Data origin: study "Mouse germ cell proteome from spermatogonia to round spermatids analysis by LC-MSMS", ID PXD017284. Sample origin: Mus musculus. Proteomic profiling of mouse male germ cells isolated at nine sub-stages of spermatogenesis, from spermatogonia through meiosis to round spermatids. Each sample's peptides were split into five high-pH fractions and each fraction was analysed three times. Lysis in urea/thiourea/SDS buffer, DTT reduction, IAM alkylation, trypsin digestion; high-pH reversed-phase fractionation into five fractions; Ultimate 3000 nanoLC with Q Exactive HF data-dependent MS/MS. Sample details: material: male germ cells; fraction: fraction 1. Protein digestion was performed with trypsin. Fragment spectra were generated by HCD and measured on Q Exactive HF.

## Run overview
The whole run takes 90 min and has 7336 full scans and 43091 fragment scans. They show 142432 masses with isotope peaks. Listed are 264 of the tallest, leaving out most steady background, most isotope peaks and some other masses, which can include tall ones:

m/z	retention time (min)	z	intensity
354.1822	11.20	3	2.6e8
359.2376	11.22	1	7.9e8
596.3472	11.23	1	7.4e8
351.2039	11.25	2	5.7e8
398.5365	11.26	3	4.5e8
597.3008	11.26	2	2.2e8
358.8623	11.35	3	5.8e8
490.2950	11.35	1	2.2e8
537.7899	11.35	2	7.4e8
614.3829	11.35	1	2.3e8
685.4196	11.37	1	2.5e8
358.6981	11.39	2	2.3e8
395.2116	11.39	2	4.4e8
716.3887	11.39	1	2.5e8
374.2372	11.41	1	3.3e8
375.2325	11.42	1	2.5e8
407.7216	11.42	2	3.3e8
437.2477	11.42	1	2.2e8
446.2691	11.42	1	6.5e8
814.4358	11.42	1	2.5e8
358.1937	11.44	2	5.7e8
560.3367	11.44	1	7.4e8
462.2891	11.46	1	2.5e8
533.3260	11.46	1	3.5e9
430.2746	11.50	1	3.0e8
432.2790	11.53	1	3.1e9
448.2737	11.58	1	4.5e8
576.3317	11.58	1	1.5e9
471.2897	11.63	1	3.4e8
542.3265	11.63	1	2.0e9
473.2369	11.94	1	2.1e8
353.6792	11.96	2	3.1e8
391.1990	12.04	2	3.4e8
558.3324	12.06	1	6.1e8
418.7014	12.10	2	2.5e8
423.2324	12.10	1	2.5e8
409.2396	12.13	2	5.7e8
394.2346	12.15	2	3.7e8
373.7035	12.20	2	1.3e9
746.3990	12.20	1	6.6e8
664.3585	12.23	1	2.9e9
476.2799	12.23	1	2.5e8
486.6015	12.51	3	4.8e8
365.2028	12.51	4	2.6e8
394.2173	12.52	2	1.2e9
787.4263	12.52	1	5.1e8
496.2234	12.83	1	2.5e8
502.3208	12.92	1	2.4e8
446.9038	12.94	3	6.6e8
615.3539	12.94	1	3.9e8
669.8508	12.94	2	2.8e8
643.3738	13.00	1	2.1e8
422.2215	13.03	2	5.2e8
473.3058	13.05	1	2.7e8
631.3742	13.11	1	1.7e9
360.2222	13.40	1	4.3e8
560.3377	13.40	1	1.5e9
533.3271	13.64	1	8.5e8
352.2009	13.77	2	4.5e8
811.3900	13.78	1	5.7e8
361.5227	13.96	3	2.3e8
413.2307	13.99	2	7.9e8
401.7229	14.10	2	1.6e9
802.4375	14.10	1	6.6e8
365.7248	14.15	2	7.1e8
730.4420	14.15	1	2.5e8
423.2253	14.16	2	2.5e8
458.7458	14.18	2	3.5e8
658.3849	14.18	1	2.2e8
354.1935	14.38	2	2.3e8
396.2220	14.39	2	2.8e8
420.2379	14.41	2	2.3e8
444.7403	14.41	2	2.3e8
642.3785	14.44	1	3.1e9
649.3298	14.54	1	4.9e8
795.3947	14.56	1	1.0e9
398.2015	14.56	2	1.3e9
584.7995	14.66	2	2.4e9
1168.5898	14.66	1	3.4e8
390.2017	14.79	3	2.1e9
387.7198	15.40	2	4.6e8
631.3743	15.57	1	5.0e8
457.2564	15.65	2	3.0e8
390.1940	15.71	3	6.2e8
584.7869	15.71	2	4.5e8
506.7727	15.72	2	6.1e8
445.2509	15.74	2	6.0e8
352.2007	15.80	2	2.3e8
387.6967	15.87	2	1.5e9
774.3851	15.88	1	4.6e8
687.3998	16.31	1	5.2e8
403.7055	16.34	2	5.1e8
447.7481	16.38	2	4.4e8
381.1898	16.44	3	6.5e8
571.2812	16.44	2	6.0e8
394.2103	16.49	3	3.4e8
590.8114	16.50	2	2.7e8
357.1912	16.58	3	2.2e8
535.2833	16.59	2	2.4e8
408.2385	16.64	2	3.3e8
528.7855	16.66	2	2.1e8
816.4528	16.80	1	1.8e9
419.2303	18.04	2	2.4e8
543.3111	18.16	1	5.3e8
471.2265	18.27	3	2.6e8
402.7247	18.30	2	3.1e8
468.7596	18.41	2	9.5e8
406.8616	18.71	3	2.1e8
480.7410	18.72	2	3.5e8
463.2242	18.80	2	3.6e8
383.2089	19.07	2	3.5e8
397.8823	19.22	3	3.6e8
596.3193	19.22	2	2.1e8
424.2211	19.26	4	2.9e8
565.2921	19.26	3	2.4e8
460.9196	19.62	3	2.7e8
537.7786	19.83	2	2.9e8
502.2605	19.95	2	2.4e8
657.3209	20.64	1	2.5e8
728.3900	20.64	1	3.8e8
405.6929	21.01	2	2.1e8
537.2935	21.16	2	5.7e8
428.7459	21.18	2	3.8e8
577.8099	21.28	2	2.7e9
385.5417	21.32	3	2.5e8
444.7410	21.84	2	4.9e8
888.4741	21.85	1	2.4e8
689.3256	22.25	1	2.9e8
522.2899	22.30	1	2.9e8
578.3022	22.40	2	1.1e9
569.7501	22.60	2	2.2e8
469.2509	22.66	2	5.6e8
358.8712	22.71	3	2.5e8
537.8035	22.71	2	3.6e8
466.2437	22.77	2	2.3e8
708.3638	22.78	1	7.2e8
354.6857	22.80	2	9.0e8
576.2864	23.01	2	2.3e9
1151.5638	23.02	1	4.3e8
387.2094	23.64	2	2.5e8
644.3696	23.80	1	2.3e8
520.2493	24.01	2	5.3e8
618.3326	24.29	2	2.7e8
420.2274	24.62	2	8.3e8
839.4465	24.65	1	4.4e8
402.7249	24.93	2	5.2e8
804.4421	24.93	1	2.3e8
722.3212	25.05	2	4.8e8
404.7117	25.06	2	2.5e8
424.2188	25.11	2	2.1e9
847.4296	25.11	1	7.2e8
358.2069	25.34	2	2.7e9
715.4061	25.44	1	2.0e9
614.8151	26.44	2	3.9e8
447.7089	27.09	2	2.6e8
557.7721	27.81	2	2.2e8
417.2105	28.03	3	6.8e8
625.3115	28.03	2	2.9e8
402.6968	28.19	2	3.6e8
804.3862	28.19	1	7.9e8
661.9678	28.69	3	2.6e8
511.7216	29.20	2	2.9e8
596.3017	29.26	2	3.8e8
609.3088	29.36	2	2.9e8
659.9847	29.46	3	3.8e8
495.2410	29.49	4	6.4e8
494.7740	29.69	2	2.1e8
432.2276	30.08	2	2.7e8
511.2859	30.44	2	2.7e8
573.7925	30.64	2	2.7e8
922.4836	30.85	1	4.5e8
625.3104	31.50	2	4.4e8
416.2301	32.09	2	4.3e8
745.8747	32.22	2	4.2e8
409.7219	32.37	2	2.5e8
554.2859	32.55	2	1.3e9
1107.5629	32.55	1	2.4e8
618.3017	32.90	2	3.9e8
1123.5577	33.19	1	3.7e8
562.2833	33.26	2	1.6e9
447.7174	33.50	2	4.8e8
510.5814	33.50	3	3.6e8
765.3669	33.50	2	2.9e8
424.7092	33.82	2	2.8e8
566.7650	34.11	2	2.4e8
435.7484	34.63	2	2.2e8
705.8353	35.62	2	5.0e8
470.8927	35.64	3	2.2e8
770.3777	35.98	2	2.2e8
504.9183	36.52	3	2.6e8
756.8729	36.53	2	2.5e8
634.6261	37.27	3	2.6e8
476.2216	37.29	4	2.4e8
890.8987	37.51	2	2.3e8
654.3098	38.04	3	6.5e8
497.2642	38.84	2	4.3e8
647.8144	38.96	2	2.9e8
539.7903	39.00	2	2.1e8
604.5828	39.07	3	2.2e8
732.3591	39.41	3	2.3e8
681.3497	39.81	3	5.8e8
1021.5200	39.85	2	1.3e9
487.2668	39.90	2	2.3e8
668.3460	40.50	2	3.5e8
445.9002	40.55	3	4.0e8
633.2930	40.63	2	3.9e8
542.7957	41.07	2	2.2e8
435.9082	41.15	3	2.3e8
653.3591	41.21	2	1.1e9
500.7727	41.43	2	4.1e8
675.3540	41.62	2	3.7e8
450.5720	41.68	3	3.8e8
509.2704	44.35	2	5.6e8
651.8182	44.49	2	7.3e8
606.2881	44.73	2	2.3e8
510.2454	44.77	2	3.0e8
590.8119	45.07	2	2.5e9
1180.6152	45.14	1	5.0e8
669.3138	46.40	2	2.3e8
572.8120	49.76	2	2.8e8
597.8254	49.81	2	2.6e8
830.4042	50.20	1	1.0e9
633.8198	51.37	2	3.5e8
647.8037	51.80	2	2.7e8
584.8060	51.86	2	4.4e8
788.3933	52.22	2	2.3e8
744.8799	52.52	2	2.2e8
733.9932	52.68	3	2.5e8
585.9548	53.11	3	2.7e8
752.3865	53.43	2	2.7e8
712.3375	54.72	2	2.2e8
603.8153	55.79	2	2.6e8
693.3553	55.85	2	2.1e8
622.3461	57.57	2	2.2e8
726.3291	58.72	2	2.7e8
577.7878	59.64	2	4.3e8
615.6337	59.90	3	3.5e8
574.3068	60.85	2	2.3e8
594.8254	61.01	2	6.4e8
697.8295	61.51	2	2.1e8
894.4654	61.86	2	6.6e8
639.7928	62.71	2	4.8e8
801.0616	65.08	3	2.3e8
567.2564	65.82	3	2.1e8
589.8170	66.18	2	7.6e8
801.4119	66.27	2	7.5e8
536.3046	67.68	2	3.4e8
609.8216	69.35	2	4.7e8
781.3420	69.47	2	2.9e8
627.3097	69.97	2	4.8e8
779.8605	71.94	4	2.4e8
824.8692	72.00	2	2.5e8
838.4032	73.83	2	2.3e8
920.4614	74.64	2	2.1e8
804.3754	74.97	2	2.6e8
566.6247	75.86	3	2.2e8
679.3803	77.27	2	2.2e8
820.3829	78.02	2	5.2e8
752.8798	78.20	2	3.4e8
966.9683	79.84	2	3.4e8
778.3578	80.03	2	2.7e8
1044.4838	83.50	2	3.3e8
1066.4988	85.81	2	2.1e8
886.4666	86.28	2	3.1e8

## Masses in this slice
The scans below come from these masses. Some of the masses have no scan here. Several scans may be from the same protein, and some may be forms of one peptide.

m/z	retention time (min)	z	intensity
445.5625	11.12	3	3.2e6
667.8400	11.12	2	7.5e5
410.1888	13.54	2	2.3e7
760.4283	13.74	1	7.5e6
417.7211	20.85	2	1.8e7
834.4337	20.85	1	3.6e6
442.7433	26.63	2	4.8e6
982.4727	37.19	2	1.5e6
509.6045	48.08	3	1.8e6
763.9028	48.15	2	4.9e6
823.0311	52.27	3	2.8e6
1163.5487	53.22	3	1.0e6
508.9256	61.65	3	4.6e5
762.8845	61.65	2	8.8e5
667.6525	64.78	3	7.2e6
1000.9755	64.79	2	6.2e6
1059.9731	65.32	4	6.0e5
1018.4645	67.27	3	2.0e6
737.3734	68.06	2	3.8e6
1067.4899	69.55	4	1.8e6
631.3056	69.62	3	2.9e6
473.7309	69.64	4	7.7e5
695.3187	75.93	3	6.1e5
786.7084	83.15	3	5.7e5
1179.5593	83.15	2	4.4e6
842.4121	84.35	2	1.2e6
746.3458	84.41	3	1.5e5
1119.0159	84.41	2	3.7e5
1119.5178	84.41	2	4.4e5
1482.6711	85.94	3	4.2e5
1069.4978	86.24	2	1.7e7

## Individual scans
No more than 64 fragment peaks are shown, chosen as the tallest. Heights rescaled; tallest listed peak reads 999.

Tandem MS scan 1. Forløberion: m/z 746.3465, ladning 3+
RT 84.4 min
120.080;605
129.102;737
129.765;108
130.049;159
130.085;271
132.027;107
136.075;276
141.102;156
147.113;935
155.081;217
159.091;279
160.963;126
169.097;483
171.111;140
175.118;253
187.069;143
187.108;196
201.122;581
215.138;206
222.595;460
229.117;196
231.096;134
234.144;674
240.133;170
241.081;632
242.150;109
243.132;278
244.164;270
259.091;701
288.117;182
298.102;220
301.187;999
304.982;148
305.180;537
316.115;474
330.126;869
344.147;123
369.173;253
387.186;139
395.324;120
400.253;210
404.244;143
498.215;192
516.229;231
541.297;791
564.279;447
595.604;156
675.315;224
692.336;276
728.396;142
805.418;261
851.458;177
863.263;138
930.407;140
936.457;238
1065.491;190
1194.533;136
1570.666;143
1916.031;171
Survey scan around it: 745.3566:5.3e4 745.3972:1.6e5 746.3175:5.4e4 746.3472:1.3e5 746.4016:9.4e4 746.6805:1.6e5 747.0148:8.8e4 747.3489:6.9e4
Interpretation: EADVTEGLDLEEMLQC[Carbamidomethyl]VASK, probability 99%
Protein: SHC SH2 domain-binding protein 1 (Shcbp1, Q9Z179)
Annotation: y1 at 147.113; y1-H2O at 129.102; y2 at 234.144; y3 at 305.180; b3 at 316.115; y5 at 564.279; y6 at 692.336; y1-NH3 at 130.085; y7 at 805.418; y8 at 936.457; b5 at 516.229; y6-NH3 at 675.315; b3-H2O at 298.102; b5-H2O at 498.215; y9 at 1065.491; a3 at 288.117; y4 at 404.244; b9 at 930.407; ADVT internal at 387.186; y10 at 1194.533

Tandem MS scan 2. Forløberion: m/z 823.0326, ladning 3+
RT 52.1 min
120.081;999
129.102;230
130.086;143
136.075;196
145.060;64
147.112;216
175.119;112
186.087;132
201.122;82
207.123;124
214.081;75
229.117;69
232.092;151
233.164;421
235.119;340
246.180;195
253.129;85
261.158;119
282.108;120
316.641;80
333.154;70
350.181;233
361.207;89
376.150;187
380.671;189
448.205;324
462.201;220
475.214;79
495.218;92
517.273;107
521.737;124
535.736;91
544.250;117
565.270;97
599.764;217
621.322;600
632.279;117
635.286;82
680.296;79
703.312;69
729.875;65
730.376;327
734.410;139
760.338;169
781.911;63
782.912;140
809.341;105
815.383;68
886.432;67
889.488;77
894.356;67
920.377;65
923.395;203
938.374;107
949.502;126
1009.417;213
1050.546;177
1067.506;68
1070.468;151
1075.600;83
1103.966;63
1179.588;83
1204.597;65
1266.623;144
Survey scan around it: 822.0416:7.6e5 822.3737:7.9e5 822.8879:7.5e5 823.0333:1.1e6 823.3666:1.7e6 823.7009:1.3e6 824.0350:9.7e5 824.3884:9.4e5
Interpretation: FLPPGQDHAGYFQAEEDTNPHP, probability 90%
Protein: PAS domain containing repressor 1 (Pasd1, J9JI72)
Annotation: F immonium at 120.081; a2 at 233.164; y2-H2O at 235.119; y3 at 350.181; y9 at 1009.417; Y immonium at 136.075; b2 at 261.158; PPGQDH internal at 632.279; y8 at 938.374; y7 at 809.341; y5 at 565.270; PPGQD internal at 495.218; y2 at 253.129; y6 at 680.296; y8-H2O at 920.377; y20 2+ at 1103.966

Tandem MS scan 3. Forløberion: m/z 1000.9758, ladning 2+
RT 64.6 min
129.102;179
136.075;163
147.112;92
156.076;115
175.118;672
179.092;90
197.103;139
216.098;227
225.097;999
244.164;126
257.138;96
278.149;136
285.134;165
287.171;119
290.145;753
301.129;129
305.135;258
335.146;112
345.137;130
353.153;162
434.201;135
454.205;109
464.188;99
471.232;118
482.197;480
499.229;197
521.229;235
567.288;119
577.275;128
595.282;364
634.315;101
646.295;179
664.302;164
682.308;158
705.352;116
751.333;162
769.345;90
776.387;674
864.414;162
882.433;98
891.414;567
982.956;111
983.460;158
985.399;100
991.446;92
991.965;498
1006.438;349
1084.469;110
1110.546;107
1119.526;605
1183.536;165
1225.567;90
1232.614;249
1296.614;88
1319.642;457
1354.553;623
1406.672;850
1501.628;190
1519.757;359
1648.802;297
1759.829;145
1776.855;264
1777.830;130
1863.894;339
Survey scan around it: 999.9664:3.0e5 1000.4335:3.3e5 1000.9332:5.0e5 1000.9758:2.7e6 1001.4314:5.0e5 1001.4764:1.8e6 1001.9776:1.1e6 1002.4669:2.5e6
Interpretation: HSQELSSILDDAALSGSDR, probability 99%
Protein: Condensin complex subunit 1 (Ncapd2, Q8K2Z4)
Annotation: b2 at 225.097; y14 at 1406.672; y2 at 290.145; y8 at 776.387; y1 at 175.118; y11 at 1119.526; y9 at 891.414; precursor-H2O 2+ at 991.965; b4 at 482.197; y13 at 1319.642; b5 at 595.282; y15 at 1519.757; y10 at 1006.438; y18 at 1863.894; y16 at 1648.802; y17 at 1776.855; y12 at 1232.614; y5 at 521.229; SQ internal at 216.098; b6-H2O at 664.302; b7-H2O at 751.333; b3 at 353.153; b8-H2O at 864.414; b6 at 682.308; y17-NH3 at 1759.829; a2 at 197.103; y4 at 434.201; SQE internal at 345.137; b5-H2O at 577.275; a5 at 567.288; y7 at 705.352; b3-H2O at 335.146; a4 at 454.205; b10 at 1110.546; y6 at 634.315; b4-H2O at 464.188; b8 at 882.433; b11 at 1225.567; b7 at 769.345; b12 at 1296.614

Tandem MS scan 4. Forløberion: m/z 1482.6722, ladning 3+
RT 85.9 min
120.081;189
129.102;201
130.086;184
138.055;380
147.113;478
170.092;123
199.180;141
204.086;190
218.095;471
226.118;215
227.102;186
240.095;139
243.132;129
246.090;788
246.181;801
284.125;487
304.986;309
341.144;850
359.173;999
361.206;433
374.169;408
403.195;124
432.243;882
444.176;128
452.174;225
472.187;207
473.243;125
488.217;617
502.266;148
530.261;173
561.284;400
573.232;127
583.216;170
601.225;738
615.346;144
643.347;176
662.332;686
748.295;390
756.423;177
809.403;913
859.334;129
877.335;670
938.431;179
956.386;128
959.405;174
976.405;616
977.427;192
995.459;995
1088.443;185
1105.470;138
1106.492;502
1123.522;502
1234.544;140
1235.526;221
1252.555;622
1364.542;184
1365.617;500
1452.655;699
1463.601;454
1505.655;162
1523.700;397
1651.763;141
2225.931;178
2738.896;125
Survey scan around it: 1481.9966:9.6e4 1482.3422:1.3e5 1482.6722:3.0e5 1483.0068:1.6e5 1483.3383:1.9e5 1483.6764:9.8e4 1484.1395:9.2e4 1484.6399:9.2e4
Interpretation: NMLEPQDMEFEVGPEFVLIDSQDEQASLEQGEFTEADVK via the M+2 peak, probability 98%
Protein: PAS domain containing repressor 1 (Pasd1, J9JI72)
Annotation: b3 at 359.173; y9 at 995.459; y7 at 809.403; y4 at 432.243; PQD internal at 341.144; y2 at 246.181; b2 at 246.090; PQDME internal at 601.225; y6 at 662.332; y11 at 1252.555; b4 at 488.217; y10-NH3 at 1106.492; y10 at 1123.522; GPE internal at 284.125; y1 at 147.113; a2 at 218.095; b12 at 1463.601; y3 at 361.206; PEF internal at 374.169; y5 at 561.284; y14 at 1523.700; PQDMEF internal at 748.295; b10 at 1235.526; PQ internal at 226.118; PQDM internal at 472.187; y1-H2O at 129.102; F immonium at 120.081; EP internal at 227.102; b9 at 1088.443; y1-NH3 at 130.086; b11 at 1364.542; y8 at 938.431; y20 at 2225.931; b8 at 959.405; y15 at 1651.763; y11-H2O at 1234.544; LE internal at 243.132

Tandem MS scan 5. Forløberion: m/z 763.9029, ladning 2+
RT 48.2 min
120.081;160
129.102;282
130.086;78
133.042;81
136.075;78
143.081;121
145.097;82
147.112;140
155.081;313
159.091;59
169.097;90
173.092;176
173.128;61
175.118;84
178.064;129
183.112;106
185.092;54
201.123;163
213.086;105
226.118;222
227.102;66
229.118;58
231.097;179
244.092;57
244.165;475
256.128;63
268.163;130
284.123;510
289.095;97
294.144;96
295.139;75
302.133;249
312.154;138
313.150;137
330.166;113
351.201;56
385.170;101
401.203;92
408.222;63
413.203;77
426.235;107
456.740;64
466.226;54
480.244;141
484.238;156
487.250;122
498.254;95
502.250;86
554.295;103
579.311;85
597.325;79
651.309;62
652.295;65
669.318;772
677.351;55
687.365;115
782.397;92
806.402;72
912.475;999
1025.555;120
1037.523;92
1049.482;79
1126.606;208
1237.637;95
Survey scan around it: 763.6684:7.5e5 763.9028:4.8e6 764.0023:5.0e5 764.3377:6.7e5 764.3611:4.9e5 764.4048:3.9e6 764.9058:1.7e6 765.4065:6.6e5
Interpretation: ATEVTLPQSIQDPK, probability 99%
Protein: Protein downstream neighbor of Son (Donson, Q9QXP4)
Annotation: y8 at 912.475; PQSIQD internal at 669.318; b3-H2O at 284.123; y2 at 244.165; b2-H2O at 155.081; y1-H2O at 129.102; b3 at 302.133; PQ internal at 226.118; y10 at 1126.606; TE internal at 231.097; b2 at 173.092; VT internal at 201.123; b5-H2O at 484.238; y1 at 147.112; TEV-H2O internal at 312.154; PQS internal at 313.150; y4 at 487.250; y9 at 1025.555; y6 at 687.365; TEV internal at 330.166; LPQS internal at 426.235; VT-H2O internal at 183.112; DP internal at 213.086; PQSIQ internal at 554.295; b4 at 401.203; b5 at 502.250; a2 at 145.097; b6-H2O at 597.325; y1-NH3 at 130.086; PQS-H2O internal at 295.139; y8 2+ at 456.740; VT-CO internal at 173.128; EV internal at 229.118; QD internal at 244.092; DP-CO internal at 185.092

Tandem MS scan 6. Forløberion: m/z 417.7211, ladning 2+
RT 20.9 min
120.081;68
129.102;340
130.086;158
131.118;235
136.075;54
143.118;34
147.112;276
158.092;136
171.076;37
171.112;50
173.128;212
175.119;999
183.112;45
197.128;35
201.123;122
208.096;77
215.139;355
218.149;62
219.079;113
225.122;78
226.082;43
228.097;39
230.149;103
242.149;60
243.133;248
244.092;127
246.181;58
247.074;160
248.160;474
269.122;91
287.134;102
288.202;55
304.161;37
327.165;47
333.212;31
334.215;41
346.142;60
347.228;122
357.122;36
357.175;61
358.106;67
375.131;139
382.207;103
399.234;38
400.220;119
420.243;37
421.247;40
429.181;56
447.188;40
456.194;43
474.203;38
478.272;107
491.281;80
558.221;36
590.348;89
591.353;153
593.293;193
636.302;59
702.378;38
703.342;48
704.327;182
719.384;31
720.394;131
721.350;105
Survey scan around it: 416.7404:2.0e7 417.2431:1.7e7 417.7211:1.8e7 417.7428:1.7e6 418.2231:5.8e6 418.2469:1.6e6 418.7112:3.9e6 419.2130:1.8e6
Interpretation: LQDMVTK, probability 99%
Protein: Condensin complex subunit 1 (Ncapd2, Q8K2Z4) (or a close relative)
Annotation: y2 at 248.160; y1-H2O at 129.102; y1 at 147.112; y5 at 593.293; y6-NH3 at 704.327; y1-NH3 at 130.086; QDM internal at 375.131; y3 at 347.228; y4 at 478.272; y6 at 721.350; y2-H2O at 230.149; b2-NH3 at 225.122; b3 at 357.175; b2 at 242.149; DMV internal at 346.142; y6-H2O at 703.342; DMVT internal at 447.188; QDMV internal at 474.203

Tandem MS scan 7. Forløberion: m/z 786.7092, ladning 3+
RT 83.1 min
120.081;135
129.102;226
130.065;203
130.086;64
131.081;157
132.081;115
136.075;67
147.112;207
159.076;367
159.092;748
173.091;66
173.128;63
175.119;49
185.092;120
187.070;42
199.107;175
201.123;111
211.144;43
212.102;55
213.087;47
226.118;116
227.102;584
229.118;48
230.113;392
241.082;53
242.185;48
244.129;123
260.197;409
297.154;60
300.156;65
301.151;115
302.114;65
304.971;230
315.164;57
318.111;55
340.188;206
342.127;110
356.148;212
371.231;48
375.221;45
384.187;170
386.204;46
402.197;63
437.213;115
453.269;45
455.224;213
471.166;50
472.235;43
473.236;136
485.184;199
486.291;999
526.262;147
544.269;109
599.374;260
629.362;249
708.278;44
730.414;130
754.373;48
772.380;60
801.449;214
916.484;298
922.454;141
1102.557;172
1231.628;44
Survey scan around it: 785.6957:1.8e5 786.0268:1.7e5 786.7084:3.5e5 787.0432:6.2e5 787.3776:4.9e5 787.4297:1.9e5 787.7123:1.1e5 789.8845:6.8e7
Interpretation: SAAATAALDPEEEWDAMLPELK, probability 99%
Protein: Condensin complex subunit 1 (Ncapd2, Q8K2Z4)
Annotation: y4 at 486.291; W immonium at 159.092; PE internal at 227.102; y2 at 260.197; b3 at 230.113; b2 at 159.076; y8 at 916.484; y5 at 599.374; y1-H2O at 129.102; y7 at 801.449; b6-H2O at 455.224; y1 at 147.112; LPE internal at 340.188; PEEE internal at 485.184; PE-CO internal at 199.107; y9 at 1102.557; b5-H2O at 384.187; a2 at 131.081; b7-H2O at 526.262; b6 at 473.236; y6 at 730.414; AAT internal at 244.129; DP-CO internal at 185.092; AAT-H2O internal at 226.118; b4 at 301.151; LD-CO internal at 201.123; DPE internal at 342.127; b7 at 544.269; AT internal at 173.091; WD internal at 302.114; ALD internal at 300.156; y1-NH3 at 130.086; b5 at 402.197; b9 at 772.380; AAAT internal at 315.164; b3-H2O at 212.102; DAM internal at 318.111; b9-H2O at 754.373; y3-H2O at 371.231; y2-H2O at 242.185; LD internal at 229.118; DP internal at 213.087; LPEL internal at 453.269; LP internal at 211.144; DA internal at 187.070

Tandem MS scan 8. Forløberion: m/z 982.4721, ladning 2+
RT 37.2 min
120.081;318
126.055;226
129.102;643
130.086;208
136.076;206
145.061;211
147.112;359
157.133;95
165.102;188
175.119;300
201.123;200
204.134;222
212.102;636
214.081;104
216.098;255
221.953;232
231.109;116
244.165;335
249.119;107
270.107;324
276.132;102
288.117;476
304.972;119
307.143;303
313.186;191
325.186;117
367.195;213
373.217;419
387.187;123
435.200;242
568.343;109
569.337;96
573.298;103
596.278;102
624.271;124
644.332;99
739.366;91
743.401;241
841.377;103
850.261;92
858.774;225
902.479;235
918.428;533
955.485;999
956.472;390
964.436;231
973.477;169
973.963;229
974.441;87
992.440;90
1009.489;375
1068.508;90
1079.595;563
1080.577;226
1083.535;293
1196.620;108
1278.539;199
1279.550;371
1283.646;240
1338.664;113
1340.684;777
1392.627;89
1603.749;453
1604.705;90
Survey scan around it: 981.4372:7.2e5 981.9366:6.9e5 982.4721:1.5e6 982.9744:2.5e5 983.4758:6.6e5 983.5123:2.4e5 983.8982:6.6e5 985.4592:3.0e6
Interpretation: DLGNSHGSLQPDVAAEPTR, probability 99%
Protein: Homologous recombination OB-fold protein (Hrob, Q32P12)
Annotation: y9 at 955.485; y13 at 1340.684; y3 at 373.217; y1 at 175.119; y10 at 1083.535; y7 at 743.401; y12 at 1283.646; precursor-NH3 2+ at 973.963; a2 at 201.123; precursor-H2O 2+ at 973.477; b6 at 624.271; y11 at 1196.620; y5 at 573.298; a6 at 596.278; y6 at 644.332; y14 2+ at 739.366; b10-NH3 at 992.440

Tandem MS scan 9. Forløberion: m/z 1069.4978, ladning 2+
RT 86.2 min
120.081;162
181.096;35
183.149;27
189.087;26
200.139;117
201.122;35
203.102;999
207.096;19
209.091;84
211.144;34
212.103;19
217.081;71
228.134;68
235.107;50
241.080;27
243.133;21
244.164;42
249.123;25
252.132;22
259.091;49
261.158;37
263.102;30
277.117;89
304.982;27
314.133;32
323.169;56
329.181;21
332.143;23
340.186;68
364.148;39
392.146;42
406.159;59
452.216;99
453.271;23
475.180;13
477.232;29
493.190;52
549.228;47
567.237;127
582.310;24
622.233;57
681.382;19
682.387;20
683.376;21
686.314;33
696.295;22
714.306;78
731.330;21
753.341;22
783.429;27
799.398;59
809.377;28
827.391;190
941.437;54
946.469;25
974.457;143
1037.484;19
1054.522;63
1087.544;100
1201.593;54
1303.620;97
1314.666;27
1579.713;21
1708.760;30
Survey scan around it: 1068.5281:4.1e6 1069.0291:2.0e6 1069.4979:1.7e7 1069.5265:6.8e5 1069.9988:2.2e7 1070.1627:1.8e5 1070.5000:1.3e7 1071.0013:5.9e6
Interpretation: NIPPGAEDFIFITDFEEPS, probability 90%
Protein: Homeobox protein Rhox13 (Rhox13, F6YCR7)
Annotation: y2 at 203.102; F immonium at 120.081; PPGAED internal at 567.237; a2 at 200.139; PPGAE internal at 452.216; b2 at 228.134; b10 at 1054.522; FEE internal at 406.159; PPGA internal at 323.169; b9 at 941.437; b11 at 1201.593; TDFE internal at 493.190; EDF internal at 392.146; TDF internal at 364.148; y3-H2O at 314.133; FITD internal at 477.232; b12 at 1314.666; y3 at 332.143; PPG internal at 252.132; b10-NH3 at 1037.484

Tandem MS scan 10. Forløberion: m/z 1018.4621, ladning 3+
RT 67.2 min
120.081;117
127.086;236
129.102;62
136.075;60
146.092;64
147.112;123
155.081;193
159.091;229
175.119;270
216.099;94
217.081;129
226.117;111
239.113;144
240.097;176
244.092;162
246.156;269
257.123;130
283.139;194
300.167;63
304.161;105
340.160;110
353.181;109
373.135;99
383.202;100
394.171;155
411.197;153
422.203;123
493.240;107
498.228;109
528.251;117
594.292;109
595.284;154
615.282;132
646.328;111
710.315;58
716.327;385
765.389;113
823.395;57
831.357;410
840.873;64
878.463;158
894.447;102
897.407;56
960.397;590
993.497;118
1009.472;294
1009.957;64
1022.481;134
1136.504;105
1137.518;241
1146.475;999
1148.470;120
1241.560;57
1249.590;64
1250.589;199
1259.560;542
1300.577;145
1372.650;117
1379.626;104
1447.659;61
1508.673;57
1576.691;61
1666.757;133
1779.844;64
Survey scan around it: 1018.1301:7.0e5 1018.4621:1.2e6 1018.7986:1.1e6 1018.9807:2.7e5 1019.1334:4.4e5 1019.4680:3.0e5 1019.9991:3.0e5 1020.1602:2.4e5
Interpretation: GPQGASGPLLDSNEENNLLWEDTSSHER via the M+1 peak, probability 99%
Protein: Protein downstream neighbor of Son (Donson, Q9QXP4)
Annotation: y9 at 1146.475; y8 at 960.397; y10 at 1259.560; y7 at 831.357; y6 at 716.327; y1 at 175.119; a2 at 127.086; W immonium at 159.091; b3 at 283.139; b2 at 155.081; NE internal at 244.092; b10 at 878.463; b5-NH3 at 394.171; b5 at 411.197; y5 at 615.282; QGA internal at 257.123; DT internal at 217.081; b11 at 993.497; y4 at 528.251; y11 at 1372.650; b9 at 765.389; PQ internal at 226.117; b4 at 340.160; b6 at 498.228; y2 at 304.161; a5 at 383.202; NEE internal at 373.135; GAS internal at 216.099; LW internal at 300.167; y10-H2O at 1241.560

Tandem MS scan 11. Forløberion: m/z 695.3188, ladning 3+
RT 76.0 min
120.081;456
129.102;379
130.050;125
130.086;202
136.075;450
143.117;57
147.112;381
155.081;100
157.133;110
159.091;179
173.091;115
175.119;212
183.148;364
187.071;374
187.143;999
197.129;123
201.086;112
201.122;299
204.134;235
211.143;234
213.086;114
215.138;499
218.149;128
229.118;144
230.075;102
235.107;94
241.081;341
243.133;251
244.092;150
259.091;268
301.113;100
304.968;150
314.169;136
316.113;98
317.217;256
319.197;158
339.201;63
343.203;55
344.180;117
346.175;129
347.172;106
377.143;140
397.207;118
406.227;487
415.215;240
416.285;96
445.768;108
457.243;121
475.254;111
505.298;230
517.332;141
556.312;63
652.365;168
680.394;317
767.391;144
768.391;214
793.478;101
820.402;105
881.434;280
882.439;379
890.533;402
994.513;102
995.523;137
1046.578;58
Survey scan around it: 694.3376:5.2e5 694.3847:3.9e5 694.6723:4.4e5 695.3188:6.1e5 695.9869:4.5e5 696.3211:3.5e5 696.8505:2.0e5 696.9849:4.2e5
Interpretation: MDGPGYGEEEEPLYTVLGK, probability 90%
Protein: DDB1- and CUL4-associated factor 13 (Dcaf13, Q6PAC3)
Annotation: Y immonium at 136.075; y8 at 890.533; y1 at 147.112; y1-H2O at 129.102; y6 at 680.394; y3 at 317.217; y2 at 204.134; y1-NH3 at 130.086; y5 at 517.332; PLYT internal at 475.254; y8 2+ at 445.768; y7 at 793.478; GEE internal at 316.113; y4 at 416.285
Likely also present: TLEALEEGGGELNDFVSTAK (3+, m/z 694.00): b2 at 215.138; y2 at 218.149; y3 at 319.197; b3 at 344.180; y4 at 406.227; b4 at 415.215; y5 at 505.298; y6 at 652.365; y7 at 767.391; y8 at 881.434; y9 at 994.513

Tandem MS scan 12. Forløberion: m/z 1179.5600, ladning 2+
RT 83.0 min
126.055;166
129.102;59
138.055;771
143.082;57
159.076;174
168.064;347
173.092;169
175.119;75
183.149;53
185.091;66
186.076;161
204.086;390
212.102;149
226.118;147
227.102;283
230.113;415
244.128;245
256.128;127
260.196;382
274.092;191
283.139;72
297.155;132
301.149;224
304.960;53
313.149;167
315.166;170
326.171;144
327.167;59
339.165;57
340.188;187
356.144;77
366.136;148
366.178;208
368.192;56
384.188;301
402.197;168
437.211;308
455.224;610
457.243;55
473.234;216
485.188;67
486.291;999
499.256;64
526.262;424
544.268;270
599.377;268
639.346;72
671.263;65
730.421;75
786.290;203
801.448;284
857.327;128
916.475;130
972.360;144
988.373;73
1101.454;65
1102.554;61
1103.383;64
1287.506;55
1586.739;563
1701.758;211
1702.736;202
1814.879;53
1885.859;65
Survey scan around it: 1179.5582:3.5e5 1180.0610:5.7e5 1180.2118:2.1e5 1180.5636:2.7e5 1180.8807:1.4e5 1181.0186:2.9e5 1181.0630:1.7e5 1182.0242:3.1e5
Same neutral mass as scan 7, at another charge and at about the same time. The peaks in common include scan 7's b7, y2, y4, y5, y6, y7, y8 and y9.
Interpretation: SAAATAALDPEEEWDAMLPELK, probability 99%
Protein: Condensin complex subunit 1 (Ncapd2, Q8K2Z4)
Annotation: y4 at 486.291; b6-H2O at 455.224; y13 at 1586.739; b7-H2O at 526.262; b3 at 230.113; y2 at 260.196; b5-H2O at 384.188; y7 at 801.448; PE internal at 227.102; b7 at 544.268; y5 at 599.377; AAT internal at 244.128; b4 at 301.149; b6 at 473.234; y14 at 1701.758; PEEEWD internal at 786.290; LPE internal at 340.188; b2 at 159.076; AAAT internal at 315.166; AT internal at 173.092; b5 at 402.197; b3-H2O at 212.102; AAT-H2O internal at 226.118; LDP internal at 326.171; y8 at 916.475; PEE internal at 356.144; y6 at 730.421; b8-H2O at 639.346; b4-H2O at 283.139; PEEE internal at 485.188; PEEEW internal at 671.263; y16 at 1885.859; y9 at 1102.554; y1-H2O at 129.102; AA internal at 143.082

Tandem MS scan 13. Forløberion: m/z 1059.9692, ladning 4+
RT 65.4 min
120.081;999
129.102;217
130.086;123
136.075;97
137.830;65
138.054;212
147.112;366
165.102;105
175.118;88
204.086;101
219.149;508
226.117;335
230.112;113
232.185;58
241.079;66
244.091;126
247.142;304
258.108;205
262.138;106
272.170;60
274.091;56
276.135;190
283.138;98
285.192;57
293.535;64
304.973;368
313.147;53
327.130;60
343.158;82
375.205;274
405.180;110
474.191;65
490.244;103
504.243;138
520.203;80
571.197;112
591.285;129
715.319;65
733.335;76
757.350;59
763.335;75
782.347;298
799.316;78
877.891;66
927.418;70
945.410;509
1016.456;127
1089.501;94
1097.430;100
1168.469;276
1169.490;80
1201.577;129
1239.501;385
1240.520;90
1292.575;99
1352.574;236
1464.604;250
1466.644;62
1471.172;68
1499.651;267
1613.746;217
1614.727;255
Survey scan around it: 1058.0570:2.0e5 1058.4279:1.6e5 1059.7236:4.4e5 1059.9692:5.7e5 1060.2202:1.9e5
Interpretation: VFQESSGPQPSAAHSGYIFESHQQ[Deamidated]GIGDFEAPDQDDLDK via the M+2 peak, probability 25%; VFQESSGPQPSAAHSGYIFESHQ[Deamidated]QGIGDFEAPDQDDLDK via the M+2 peak, probability 25%; VFQESSGPQ[Deamidated]PSAAHSGYIFESHQQGIGDFEAPDQDDLDK via the M+2 peak, probability 25%; VFQESSGPQPSAAHSGYIFESHQQGIGDFEAPDQDDLDK via the M+3 peak, probability 10%
Protein: Homologous recombination OB-fold protein (Hrob, Q32P12)
Annotation (best match): F immonium at 120.081; y8 at 945.410; a2 at 219.149; y1 at 147.112; PQ internal at 226.117; b2 at 247.142; b3 at 375.205; y13 at 1464.604; y1-H2O at 129.102; QE internal at 258.108; FQ internal at 276.135; b4 at 504.243; b5 at 591.285; y9 at 1016.456; DQ internal at 244.091; y1-NH3 at 130.086; SAA internal at 230.112; PDQDD internal at 571.197; y2 at 262.138; y4 at 490.244; y11 at 1292.575; GPQ internal at 283.138; Y immonium at 136.075; GIGD internal at 343.158; y6 at 733.335; y8-H2O at 927.418; y6-H2O at 715.319; y26-NH3 2+ at 1466.644; QPS internal at 313.147

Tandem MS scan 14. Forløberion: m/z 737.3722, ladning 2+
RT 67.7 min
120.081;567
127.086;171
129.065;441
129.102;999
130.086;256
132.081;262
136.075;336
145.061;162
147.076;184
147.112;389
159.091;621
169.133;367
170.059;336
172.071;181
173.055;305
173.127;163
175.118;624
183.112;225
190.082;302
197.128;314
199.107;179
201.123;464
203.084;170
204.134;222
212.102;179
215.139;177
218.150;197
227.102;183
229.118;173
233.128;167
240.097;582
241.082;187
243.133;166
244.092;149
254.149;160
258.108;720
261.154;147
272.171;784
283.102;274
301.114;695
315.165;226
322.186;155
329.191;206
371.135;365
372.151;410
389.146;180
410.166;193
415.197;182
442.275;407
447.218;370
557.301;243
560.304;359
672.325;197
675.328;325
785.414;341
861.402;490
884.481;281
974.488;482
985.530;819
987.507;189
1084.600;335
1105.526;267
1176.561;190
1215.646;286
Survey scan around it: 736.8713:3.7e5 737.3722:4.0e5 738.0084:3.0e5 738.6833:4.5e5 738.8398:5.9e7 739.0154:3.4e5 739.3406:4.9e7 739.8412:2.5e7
Interpretation: EQMVTVIDDLGPR via the M+1 peak, probability 99%
Protein: PAS domain containing repressor 1 (Pasd1, J9JI72)
Annotation: y9 at 985.530; y2 at 272.171; b2 at 258.108; y1 at 175.118; b2-H2O at 240.097; y4 at 442.275; b3-H2O at 371.135; y7 at 785.414; y10 at 1084.600; y11 at 1215.646; y8 at 884.481; y5 at 557.301; y3 at 329.191; y6 at 672.325; b2-NH3 at 241.082; b3 at 389.146

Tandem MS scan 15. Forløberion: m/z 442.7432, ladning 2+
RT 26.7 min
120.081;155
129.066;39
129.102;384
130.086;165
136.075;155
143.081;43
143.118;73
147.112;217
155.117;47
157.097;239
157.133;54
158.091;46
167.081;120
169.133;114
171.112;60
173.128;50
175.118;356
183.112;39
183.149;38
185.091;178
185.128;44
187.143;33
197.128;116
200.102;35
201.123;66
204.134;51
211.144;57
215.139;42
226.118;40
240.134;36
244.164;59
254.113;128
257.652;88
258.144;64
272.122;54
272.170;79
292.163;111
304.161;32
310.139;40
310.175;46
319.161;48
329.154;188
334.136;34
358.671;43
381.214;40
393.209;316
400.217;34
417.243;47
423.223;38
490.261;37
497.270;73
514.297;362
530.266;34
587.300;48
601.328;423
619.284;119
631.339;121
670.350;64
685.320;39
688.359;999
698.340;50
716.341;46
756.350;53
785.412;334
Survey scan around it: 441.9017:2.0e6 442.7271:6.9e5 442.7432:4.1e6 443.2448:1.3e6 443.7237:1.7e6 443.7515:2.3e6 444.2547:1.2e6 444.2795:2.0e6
Interpretation: VPSSPLER, probability 99%
Protein: Condensin complex subunit 1 (Ncapd2, Q8K2Z4)
Annotation: y6 at 688.359; y5 at 601.328; y4 at 514.297; y1 at 175.118; y7 at 785.412; y7 2+ at 393.209; PS-CO internal at 157.097; PS internal at 185.091; PSS-H2O internal at 254.113; PS-H2O internal at 167.081; b2 at 197.128; a2 at 169.133; y5-H2O 2+ at 292.163; y4 2+ at 257.652; y4-NH3 at 497.270; y6-H2O at 670.350; PL internal at 211.144; PSS internal at 272.122; y3 at 417.243; y1-NH3 at 158.091; PL-CO internal at 183.149; y3-NH3 at 400.217; y2 at 304.161

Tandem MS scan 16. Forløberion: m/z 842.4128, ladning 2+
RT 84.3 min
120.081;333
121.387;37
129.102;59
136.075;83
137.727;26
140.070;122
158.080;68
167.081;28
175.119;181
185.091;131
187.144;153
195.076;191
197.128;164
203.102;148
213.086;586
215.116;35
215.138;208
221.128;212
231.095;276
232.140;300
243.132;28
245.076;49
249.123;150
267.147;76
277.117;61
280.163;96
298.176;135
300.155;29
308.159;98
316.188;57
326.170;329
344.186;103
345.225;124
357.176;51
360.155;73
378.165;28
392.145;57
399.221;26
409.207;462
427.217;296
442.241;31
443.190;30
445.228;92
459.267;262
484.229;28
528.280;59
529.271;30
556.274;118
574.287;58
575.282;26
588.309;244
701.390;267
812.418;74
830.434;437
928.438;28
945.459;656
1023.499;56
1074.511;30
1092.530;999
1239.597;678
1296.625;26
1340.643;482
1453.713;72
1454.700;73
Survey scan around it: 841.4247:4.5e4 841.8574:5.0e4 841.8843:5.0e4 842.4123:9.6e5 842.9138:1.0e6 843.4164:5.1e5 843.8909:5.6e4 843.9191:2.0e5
Interpretation: ETLTFFDELENIGR, probability 99%
Protein: Protein MIS12 homolog (Mis12, Q9CY25)
Annotation: y9 at 1092.530; y10 at 1239.597; y8 at 945.459; b2-H2O at 213.086; y11 at 1340.643; y7 at 830.434; F immonium at 120.081; b3-H2O at 326.170; y2 at 232.140; b4-H2O at 427.217; b2 at 231.095; y6 at 701.390; y4 at 459.267; y5 at 588.309; TF-CO internal at 221.128; TL internal at 215.138; y1 at 175.119; TL-H2O internal at 197.128; TL-CO internal at 187.144; TF internal at 249.123; a2 at 203.102; y3 at 345.225; b4 at 445.228; y7-H2O at 812.418; y12 at 1453.713; b5-H2O at 574.287; a3 at 316.188; FDE internal at 392.145; LEN internal at 357.176; DE internal at 245.076; y2-NH3 at 215.116; y4-NH3 at 442.241; y9-H2O at 1074.511; y8-NH3 at 928.438; EL internal at 243.132

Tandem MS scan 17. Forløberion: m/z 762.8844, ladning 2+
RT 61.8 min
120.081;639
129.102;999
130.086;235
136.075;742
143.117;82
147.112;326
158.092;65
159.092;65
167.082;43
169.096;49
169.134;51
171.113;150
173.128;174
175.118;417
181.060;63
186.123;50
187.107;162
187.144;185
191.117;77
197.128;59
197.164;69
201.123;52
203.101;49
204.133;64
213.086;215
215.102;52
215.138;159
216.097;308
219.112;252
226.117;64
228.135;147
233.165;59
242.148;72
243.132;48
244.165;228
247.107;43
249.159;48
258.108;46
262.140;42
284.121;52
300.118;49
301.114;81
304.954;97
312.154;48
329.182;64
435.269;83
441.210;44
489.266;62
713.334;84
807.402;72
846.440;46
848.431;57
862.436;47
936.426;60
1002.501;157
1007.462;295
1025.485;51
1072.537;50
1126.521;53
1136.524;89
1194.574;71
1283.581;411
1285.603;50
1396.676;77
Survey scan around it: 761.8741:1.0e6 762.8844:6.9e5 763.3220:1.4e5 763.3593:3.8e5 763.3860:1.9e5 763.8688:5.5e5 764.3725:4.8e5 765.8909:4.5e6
Interpretation: KLFEAEEQDLFR, probability 99%
Protein: EH domain-containing protein 3 (Ehd3, Q9QXY6)
Annotation: F immonium at 120.081; y1 at 175.118; y10 at 1283.581; y8 at 1007.462; y9 at 1136.524; y3 at 435.269; y11 at 1396.676; y6 at 807.402; y1-NH3 at 158.092; y7 at 936.426

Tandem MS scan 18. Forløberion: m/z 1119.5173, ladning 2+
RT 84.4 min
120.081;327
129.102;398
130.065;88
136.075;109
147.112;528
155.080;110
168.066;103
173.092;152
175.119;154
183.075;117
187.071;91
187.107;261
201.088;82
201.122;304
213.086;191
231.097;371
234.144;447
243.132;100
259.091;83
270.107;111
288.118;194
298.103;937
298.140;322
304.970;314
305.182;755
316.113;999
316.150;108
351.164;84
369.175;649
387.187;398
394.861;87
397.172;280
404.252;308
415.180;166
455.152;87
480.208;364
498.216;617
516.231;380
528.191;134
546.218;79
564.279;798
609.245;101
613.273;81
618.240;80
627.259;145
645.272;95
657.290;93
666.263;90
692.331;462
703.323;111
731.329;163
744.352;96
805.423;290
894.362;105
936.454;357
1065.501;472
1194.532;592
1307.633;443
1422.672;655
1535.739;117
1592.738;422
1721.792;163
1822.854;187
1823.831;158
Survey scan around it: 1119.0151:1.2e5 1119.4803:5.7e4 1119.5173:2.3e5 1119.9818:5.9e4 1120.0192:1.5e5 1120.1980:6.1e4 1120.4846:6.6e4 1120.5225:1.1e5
Interpretation: EADVTEGLDLEEMLQC[Carbamidomethyl]VASK via the M+1 peak, probability 99%
Protein: SHC SH2 domain-binding protein 1 (Shcbp1, Q9Z179)
Annotation: b3 at 316.113; b3-H2O at 298.103; y5 at 564.279; y3 at 305.182; y12 at 1422.672; b5-H2O at 498.216; y10 at 1194.532; y1 at 147.112; y9 at 1065.501; y6 at 692.331; y2 at 234.144; y11 at 1307.633; y14 at 1592.738; a4 at 387.187; y1-H2O at 129.102; b5 at 516.231; TE internal at 231.097; y8 at 936.454; DVT-H2O internal at 298.140; y4 at 404.252; VT internal at 201.122; y7 at 805.423; b4-H2O at 397.172; a3 at 288.118; TE-H2O internal at 213.086; y16 at 1822.854; b4 at 415.180; y15 at 1721.792; a2 at 173.092; b6-H2O at 627.259; y13 at 1535.739; b2-H2O at 183.075; y12-NH3 2+ at 703.323; DVT internal at 316.150; LE internal at 243.132; b6 at 645.272; AD internal at 187.071; EE internal at 259.091; b2 at 201.088

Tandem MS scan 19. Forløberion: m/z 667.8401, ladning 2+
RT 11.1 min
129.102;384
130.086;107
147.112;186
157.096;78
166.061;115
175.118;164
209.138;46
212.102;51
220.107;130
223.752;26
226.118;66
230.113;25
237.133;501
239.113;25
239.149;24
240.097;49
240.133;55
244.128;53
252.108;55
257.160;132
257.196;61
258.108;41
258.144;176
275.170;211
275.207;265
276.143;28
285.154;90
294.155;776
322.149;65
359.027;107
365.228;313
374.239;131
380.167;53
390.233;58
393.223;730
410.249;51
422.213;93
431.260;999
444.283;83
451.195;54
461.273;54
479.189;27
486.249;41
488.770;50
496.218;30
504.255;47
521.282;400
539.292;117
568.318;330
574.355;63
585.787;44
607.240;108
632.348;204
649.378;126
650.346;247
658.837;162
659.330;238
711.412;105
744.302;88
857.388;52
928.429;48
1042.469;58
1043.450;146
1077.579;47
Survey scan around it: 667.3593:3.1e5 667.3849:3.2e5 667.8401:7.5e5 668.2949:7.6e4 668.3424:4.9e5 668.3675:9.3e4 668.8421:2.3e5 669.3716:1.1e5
Interpretation: QETHQHLADKK, probability 99%
Protein: Small ribosomal subunit protein uS5m (Mrps5, Q99N87)
Annotation: y1-H2O at 129.102; y2 at 275.207; precursor-NH3 2+ at 659.330; y1 at 147.112; precursor-H2O 2+ at 658.837; b9-NH3 at 1043.450; y9 2+ at 539.292; b5-NH3 at 607.240; y1-NH3 at 130.086; y6 at 711.412; b6-NH3 at 744.302; y5 at 574.355; y2-H2O at 257.196; y3 at 390.233; b9-H2O at 1042.469; y4 at 461.273; b7-NH3 at 857.388; y8 2+ at 488.770; b2-H2O at 240.097; b8-NH3 at 928.429; y9 at 1077.579; b10-H2O 2+ at 585.787; b2 at 258.108; b4 at 496.218; b4-NH3 at 479.189; a2 at 230.113

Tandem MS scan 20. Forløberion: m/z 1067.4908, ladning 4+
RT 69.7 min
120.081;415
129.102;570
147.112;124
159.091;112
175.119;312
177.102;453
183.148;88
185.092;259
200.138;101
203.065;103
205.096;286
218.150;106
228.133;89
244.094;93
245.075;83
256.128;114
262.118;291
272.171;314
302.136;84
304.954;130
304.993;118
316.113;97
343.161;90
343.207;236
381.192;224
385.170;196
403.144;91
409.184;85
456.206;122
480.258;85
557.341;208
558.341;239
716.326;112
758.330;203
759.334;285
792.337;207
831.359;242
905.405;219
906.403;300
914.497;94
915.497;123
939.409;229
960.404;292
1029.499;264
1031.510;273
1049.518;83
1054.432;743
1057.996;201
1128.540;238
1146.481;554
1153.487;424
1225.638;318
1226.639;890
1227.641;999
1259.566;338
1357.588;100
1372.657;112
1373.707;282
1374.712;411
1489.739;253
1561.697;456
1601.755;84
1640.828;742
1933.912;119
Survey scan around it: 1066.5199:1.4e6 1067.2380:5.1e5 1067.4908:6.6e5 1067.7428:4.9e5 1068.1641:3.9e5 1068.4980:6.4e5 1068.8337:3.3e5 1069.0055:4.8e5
Interpretation: VSDEASEEPLRGPQGASGPLLDSNEENNLLWEDTSSHER via the M+2 peak, probability 55%
Protein: Protein downstream neighbor of Son (Donson, Q9QXP4), if the peptide is right
Annotation: y9 at 1146.481; y10 at 1259.566; y1 at 175.119; y8 at 960.404; y7 at 831.359; W immonium at 159.091; y11 at 1372.657; y6 at 716.326; b3 at 302.136

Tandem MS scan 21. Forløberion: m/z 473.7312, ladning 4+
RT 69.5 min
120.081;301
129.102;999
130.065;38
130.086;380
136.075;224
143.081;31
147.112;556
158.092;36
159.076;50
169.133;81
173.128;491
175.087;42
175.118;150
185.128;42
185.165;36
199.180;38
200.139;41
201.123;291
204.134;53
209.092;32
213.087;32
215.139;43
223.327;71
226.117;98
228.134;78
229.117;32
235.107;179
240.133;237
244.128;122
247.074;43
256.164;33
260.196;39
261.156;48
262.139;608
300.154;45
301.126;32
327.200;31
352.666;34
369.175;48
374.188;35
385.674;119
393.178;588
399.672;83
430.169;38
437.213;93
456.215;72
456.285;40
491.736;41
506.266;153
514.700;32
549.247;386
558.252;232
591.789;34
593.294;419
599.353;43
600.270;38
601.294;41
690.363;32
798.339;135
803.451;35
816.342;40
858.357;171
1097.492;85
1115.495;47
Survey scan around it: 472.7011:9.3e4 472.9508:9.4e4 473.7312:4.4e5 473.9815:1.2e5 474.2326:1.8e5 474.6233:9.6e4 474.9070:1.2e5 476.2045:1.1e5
Interpretation: EKEEYHLADLASLMDK, probability 90%
Protein: Small ribosomal subunit protein mS27 (Mrps27, Q8BK72)
Annotation: y1-H2O at 129.102; y2 at 262.139; y3 at 393.178; y1 at 147.112; SL-CO internal at 173.128; y5 at 593.294; b9-H2O 2+ at 549.247; y1-NH3 at 130.086; SL internal at 201.123; b2-H2O at 240.133; b9 2+ at 558.252; Y immonium at 136.075; y4 at 506.266; b6-H2O at 798.339; y2-H2O at 244.128; HLAD internal at 437.213; b9-H2O at 1097.492; b6-H2O 2+ at 399.672; b7-H2O 2+ at 456.215; AS internal at 159.076; b3-H2O at 369.175; b9 at 1115.495; LAD internal at 300.154; MD internal at 247.074; LA internal at 185.128; b8-H2O 2+ at 491.736; b6 at 816.342; EYH internal at 430.169; YH internal at 301.126; DL internal at 229.117

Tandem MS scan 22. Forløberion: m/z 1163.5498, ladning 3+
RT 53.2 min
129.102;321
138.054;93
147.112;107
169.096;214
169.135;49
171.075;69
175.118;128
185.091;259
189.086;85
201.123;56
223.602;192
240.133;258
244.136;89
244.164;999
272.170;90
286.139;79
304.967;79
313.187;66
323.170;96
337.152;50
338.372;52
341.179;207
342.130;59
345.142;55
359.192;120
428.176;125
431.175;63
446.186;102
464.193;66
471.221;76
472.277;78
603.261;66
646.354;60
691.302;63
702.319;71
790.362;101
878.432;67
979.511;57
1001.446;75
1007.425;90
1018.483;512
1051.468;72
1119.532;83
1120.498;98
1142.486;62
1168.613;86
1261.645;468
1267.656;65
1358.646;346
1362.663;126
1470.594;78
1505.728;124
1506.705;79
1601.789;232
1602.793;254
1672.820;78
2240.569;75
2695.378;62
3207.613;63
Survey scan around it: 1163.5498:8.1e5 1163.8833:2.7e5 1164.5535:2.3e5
Interpretation: TSSSTPSTDTTTSTDITTTPAATPTSGQGYVIDPK via the M+1 peak, probability 90%
Protein: PAS domain containing repressor 1 (Pasd1, J9JI72)
Annotation: y2 at 244.164; y12 at 1261.645; y1-H2O at 129.102; PAA internal at 240.133; y16 13C at 1602.793; y16 at 1601.789; y3-H2O at 341.179; y13 at 1362.663; y3 at 359.192; y1 at 147.112; b5-H2O at 446.186; b2 at 189.086; STP internal at 286.139; b15 at 1470.594; y4 at 472.277; b2-H2O at 171.075; b5 at 464.193; PSTDTT internal at 603.261; b4-H2O at 345.142

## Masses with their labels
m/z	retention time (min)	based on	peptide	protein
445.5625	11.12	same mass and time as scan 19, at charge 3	QETHQHLADKK	Mrps5
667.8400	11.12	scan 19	QETHQHLADKK	Mrps5
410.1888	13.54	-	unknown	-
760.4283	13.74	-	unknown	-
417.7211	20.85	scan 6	LQDMVTK	Ncapd2 (or a close relative)
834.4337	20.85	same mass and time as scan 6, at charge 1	LQDMVTK	Ncapd2 (or a close relative)
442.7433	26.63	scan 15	VPSSPLER	Ncapd2
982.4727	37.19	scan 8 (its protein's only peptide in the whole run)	DLGNSHGSLQPDVAAEPTR	Hrob (rests on one peptide)
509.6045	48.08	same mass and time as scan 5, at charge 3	ATEVTLPQSIQDPK	Donson
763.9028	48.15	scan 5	ATEVTLPQSIQDPK	Donson
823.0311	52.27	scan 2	FLPPGQDHAGYFQAEEDTNPHP	Pasd1
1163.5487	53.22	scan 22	TSSSTPSTDTTTSTDITTTPAATPTSGQGYVIDPK via the M+1 peak	Pasd1
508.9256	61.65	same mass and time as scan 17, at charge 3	KLFEAEEQDLFR	Ehd3
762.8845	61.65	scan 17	KLFEAEEQDLFR	Ehd3
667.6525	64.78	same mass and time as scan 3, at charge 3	HSQELSSILDDAALSGSDR	Ncapd2
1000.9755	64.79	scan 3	HSQELSSILDDAALSGSDR	Ncapd2
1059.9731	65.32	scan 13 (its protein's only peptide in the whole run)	VFQESSGPQPSAAHSGYIFESHQQ[Deamidated]GIGDFEAPDQDDLDK via the M+2 peak (uncertain)	Hrob (rests on one peptide)
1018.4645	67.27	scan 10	GPQGASGPLLDSNEENNLLWEDTSSHER via the M+1 peak	Donson
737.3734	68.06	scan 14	EQMVTVIDDLGPR via the M+1 peak	Pasd1
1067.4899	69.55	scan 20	VSDEASEEPLRGPQGASGPLLDSNEENNLLWEDTSSHER via the M+2 peak (uncertain)	Donson, if the peptide is right
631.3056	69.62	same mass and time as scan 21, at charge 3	EKEEYHLADLASLMDK	Mrps27
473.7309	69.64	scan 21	EKEEYHLADLASLMDK	Mrps27
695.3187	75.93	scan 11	MDGPGYGEEEEPLYTVLGK	Dcaf13
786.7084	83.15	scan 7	SAAATAALDPEEEWDAMLPELK	Ncapd2
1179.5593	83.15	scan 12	SAAATAALDPEEEWDAMLPELK	Ncapd2
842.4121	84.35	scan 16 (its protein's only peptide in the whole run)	ETLTFFDELENIGR	Mis12 (rests on one peptide)
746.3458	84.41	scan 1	EADVTEGLDLEEMLQC[Carbamidomethyl]VASK	Shcbp1
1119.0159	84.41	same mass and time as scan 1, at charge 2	EADVTEGLDLEEMLQC[Carbamidomethyl]VASK	Shcbp1
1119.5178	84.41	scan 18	EADVTEGLDLEEMLQC[Carbamidomethyl]VASK via the M+1 peak	Shcbp1
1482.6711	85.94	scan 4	NMLEPQDMEFEVGPEFVLIDSQDEQASLEQGEFTEADVK via the M+2 peak	Pasd1
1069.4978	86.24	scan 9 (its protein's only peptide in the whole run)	NIPPGAEDFIFITDFEEPS	Rhox13 (rests on one peptide)

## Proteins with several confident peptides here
- Scans 2, 4, 14 and 22: 4 peptides of PAS domain containing repressor 1 (Pasd1, J9JI72). These scans cover residues 331-404, 582-594 and 737-758 of its 758 residues.
- Scans 3, 6, 7, 12 and 15: 4 peptides of Condensin complex subunit 1 (Ncapd2, Q8K2Z4). These scans cover residues 92-110, 466-487, 754-761 and 839-845 of its 1392 residues. 1 of the peptides could also come from a close relative.
- Scans 5 and 10: 2 peptides of Protein downstream neighbor of Son (Donson, Q9QXP4). These scans cover residues 95-122 and 187-200 of its 560 residues. Scan 20 may belong here too.
- Scans 8 and 13: 2 peptides of Homologous recombination OB-fold protein (Hrob, Q32P12). These scans cover residues 117-155 and 557-575 of its 615 residues.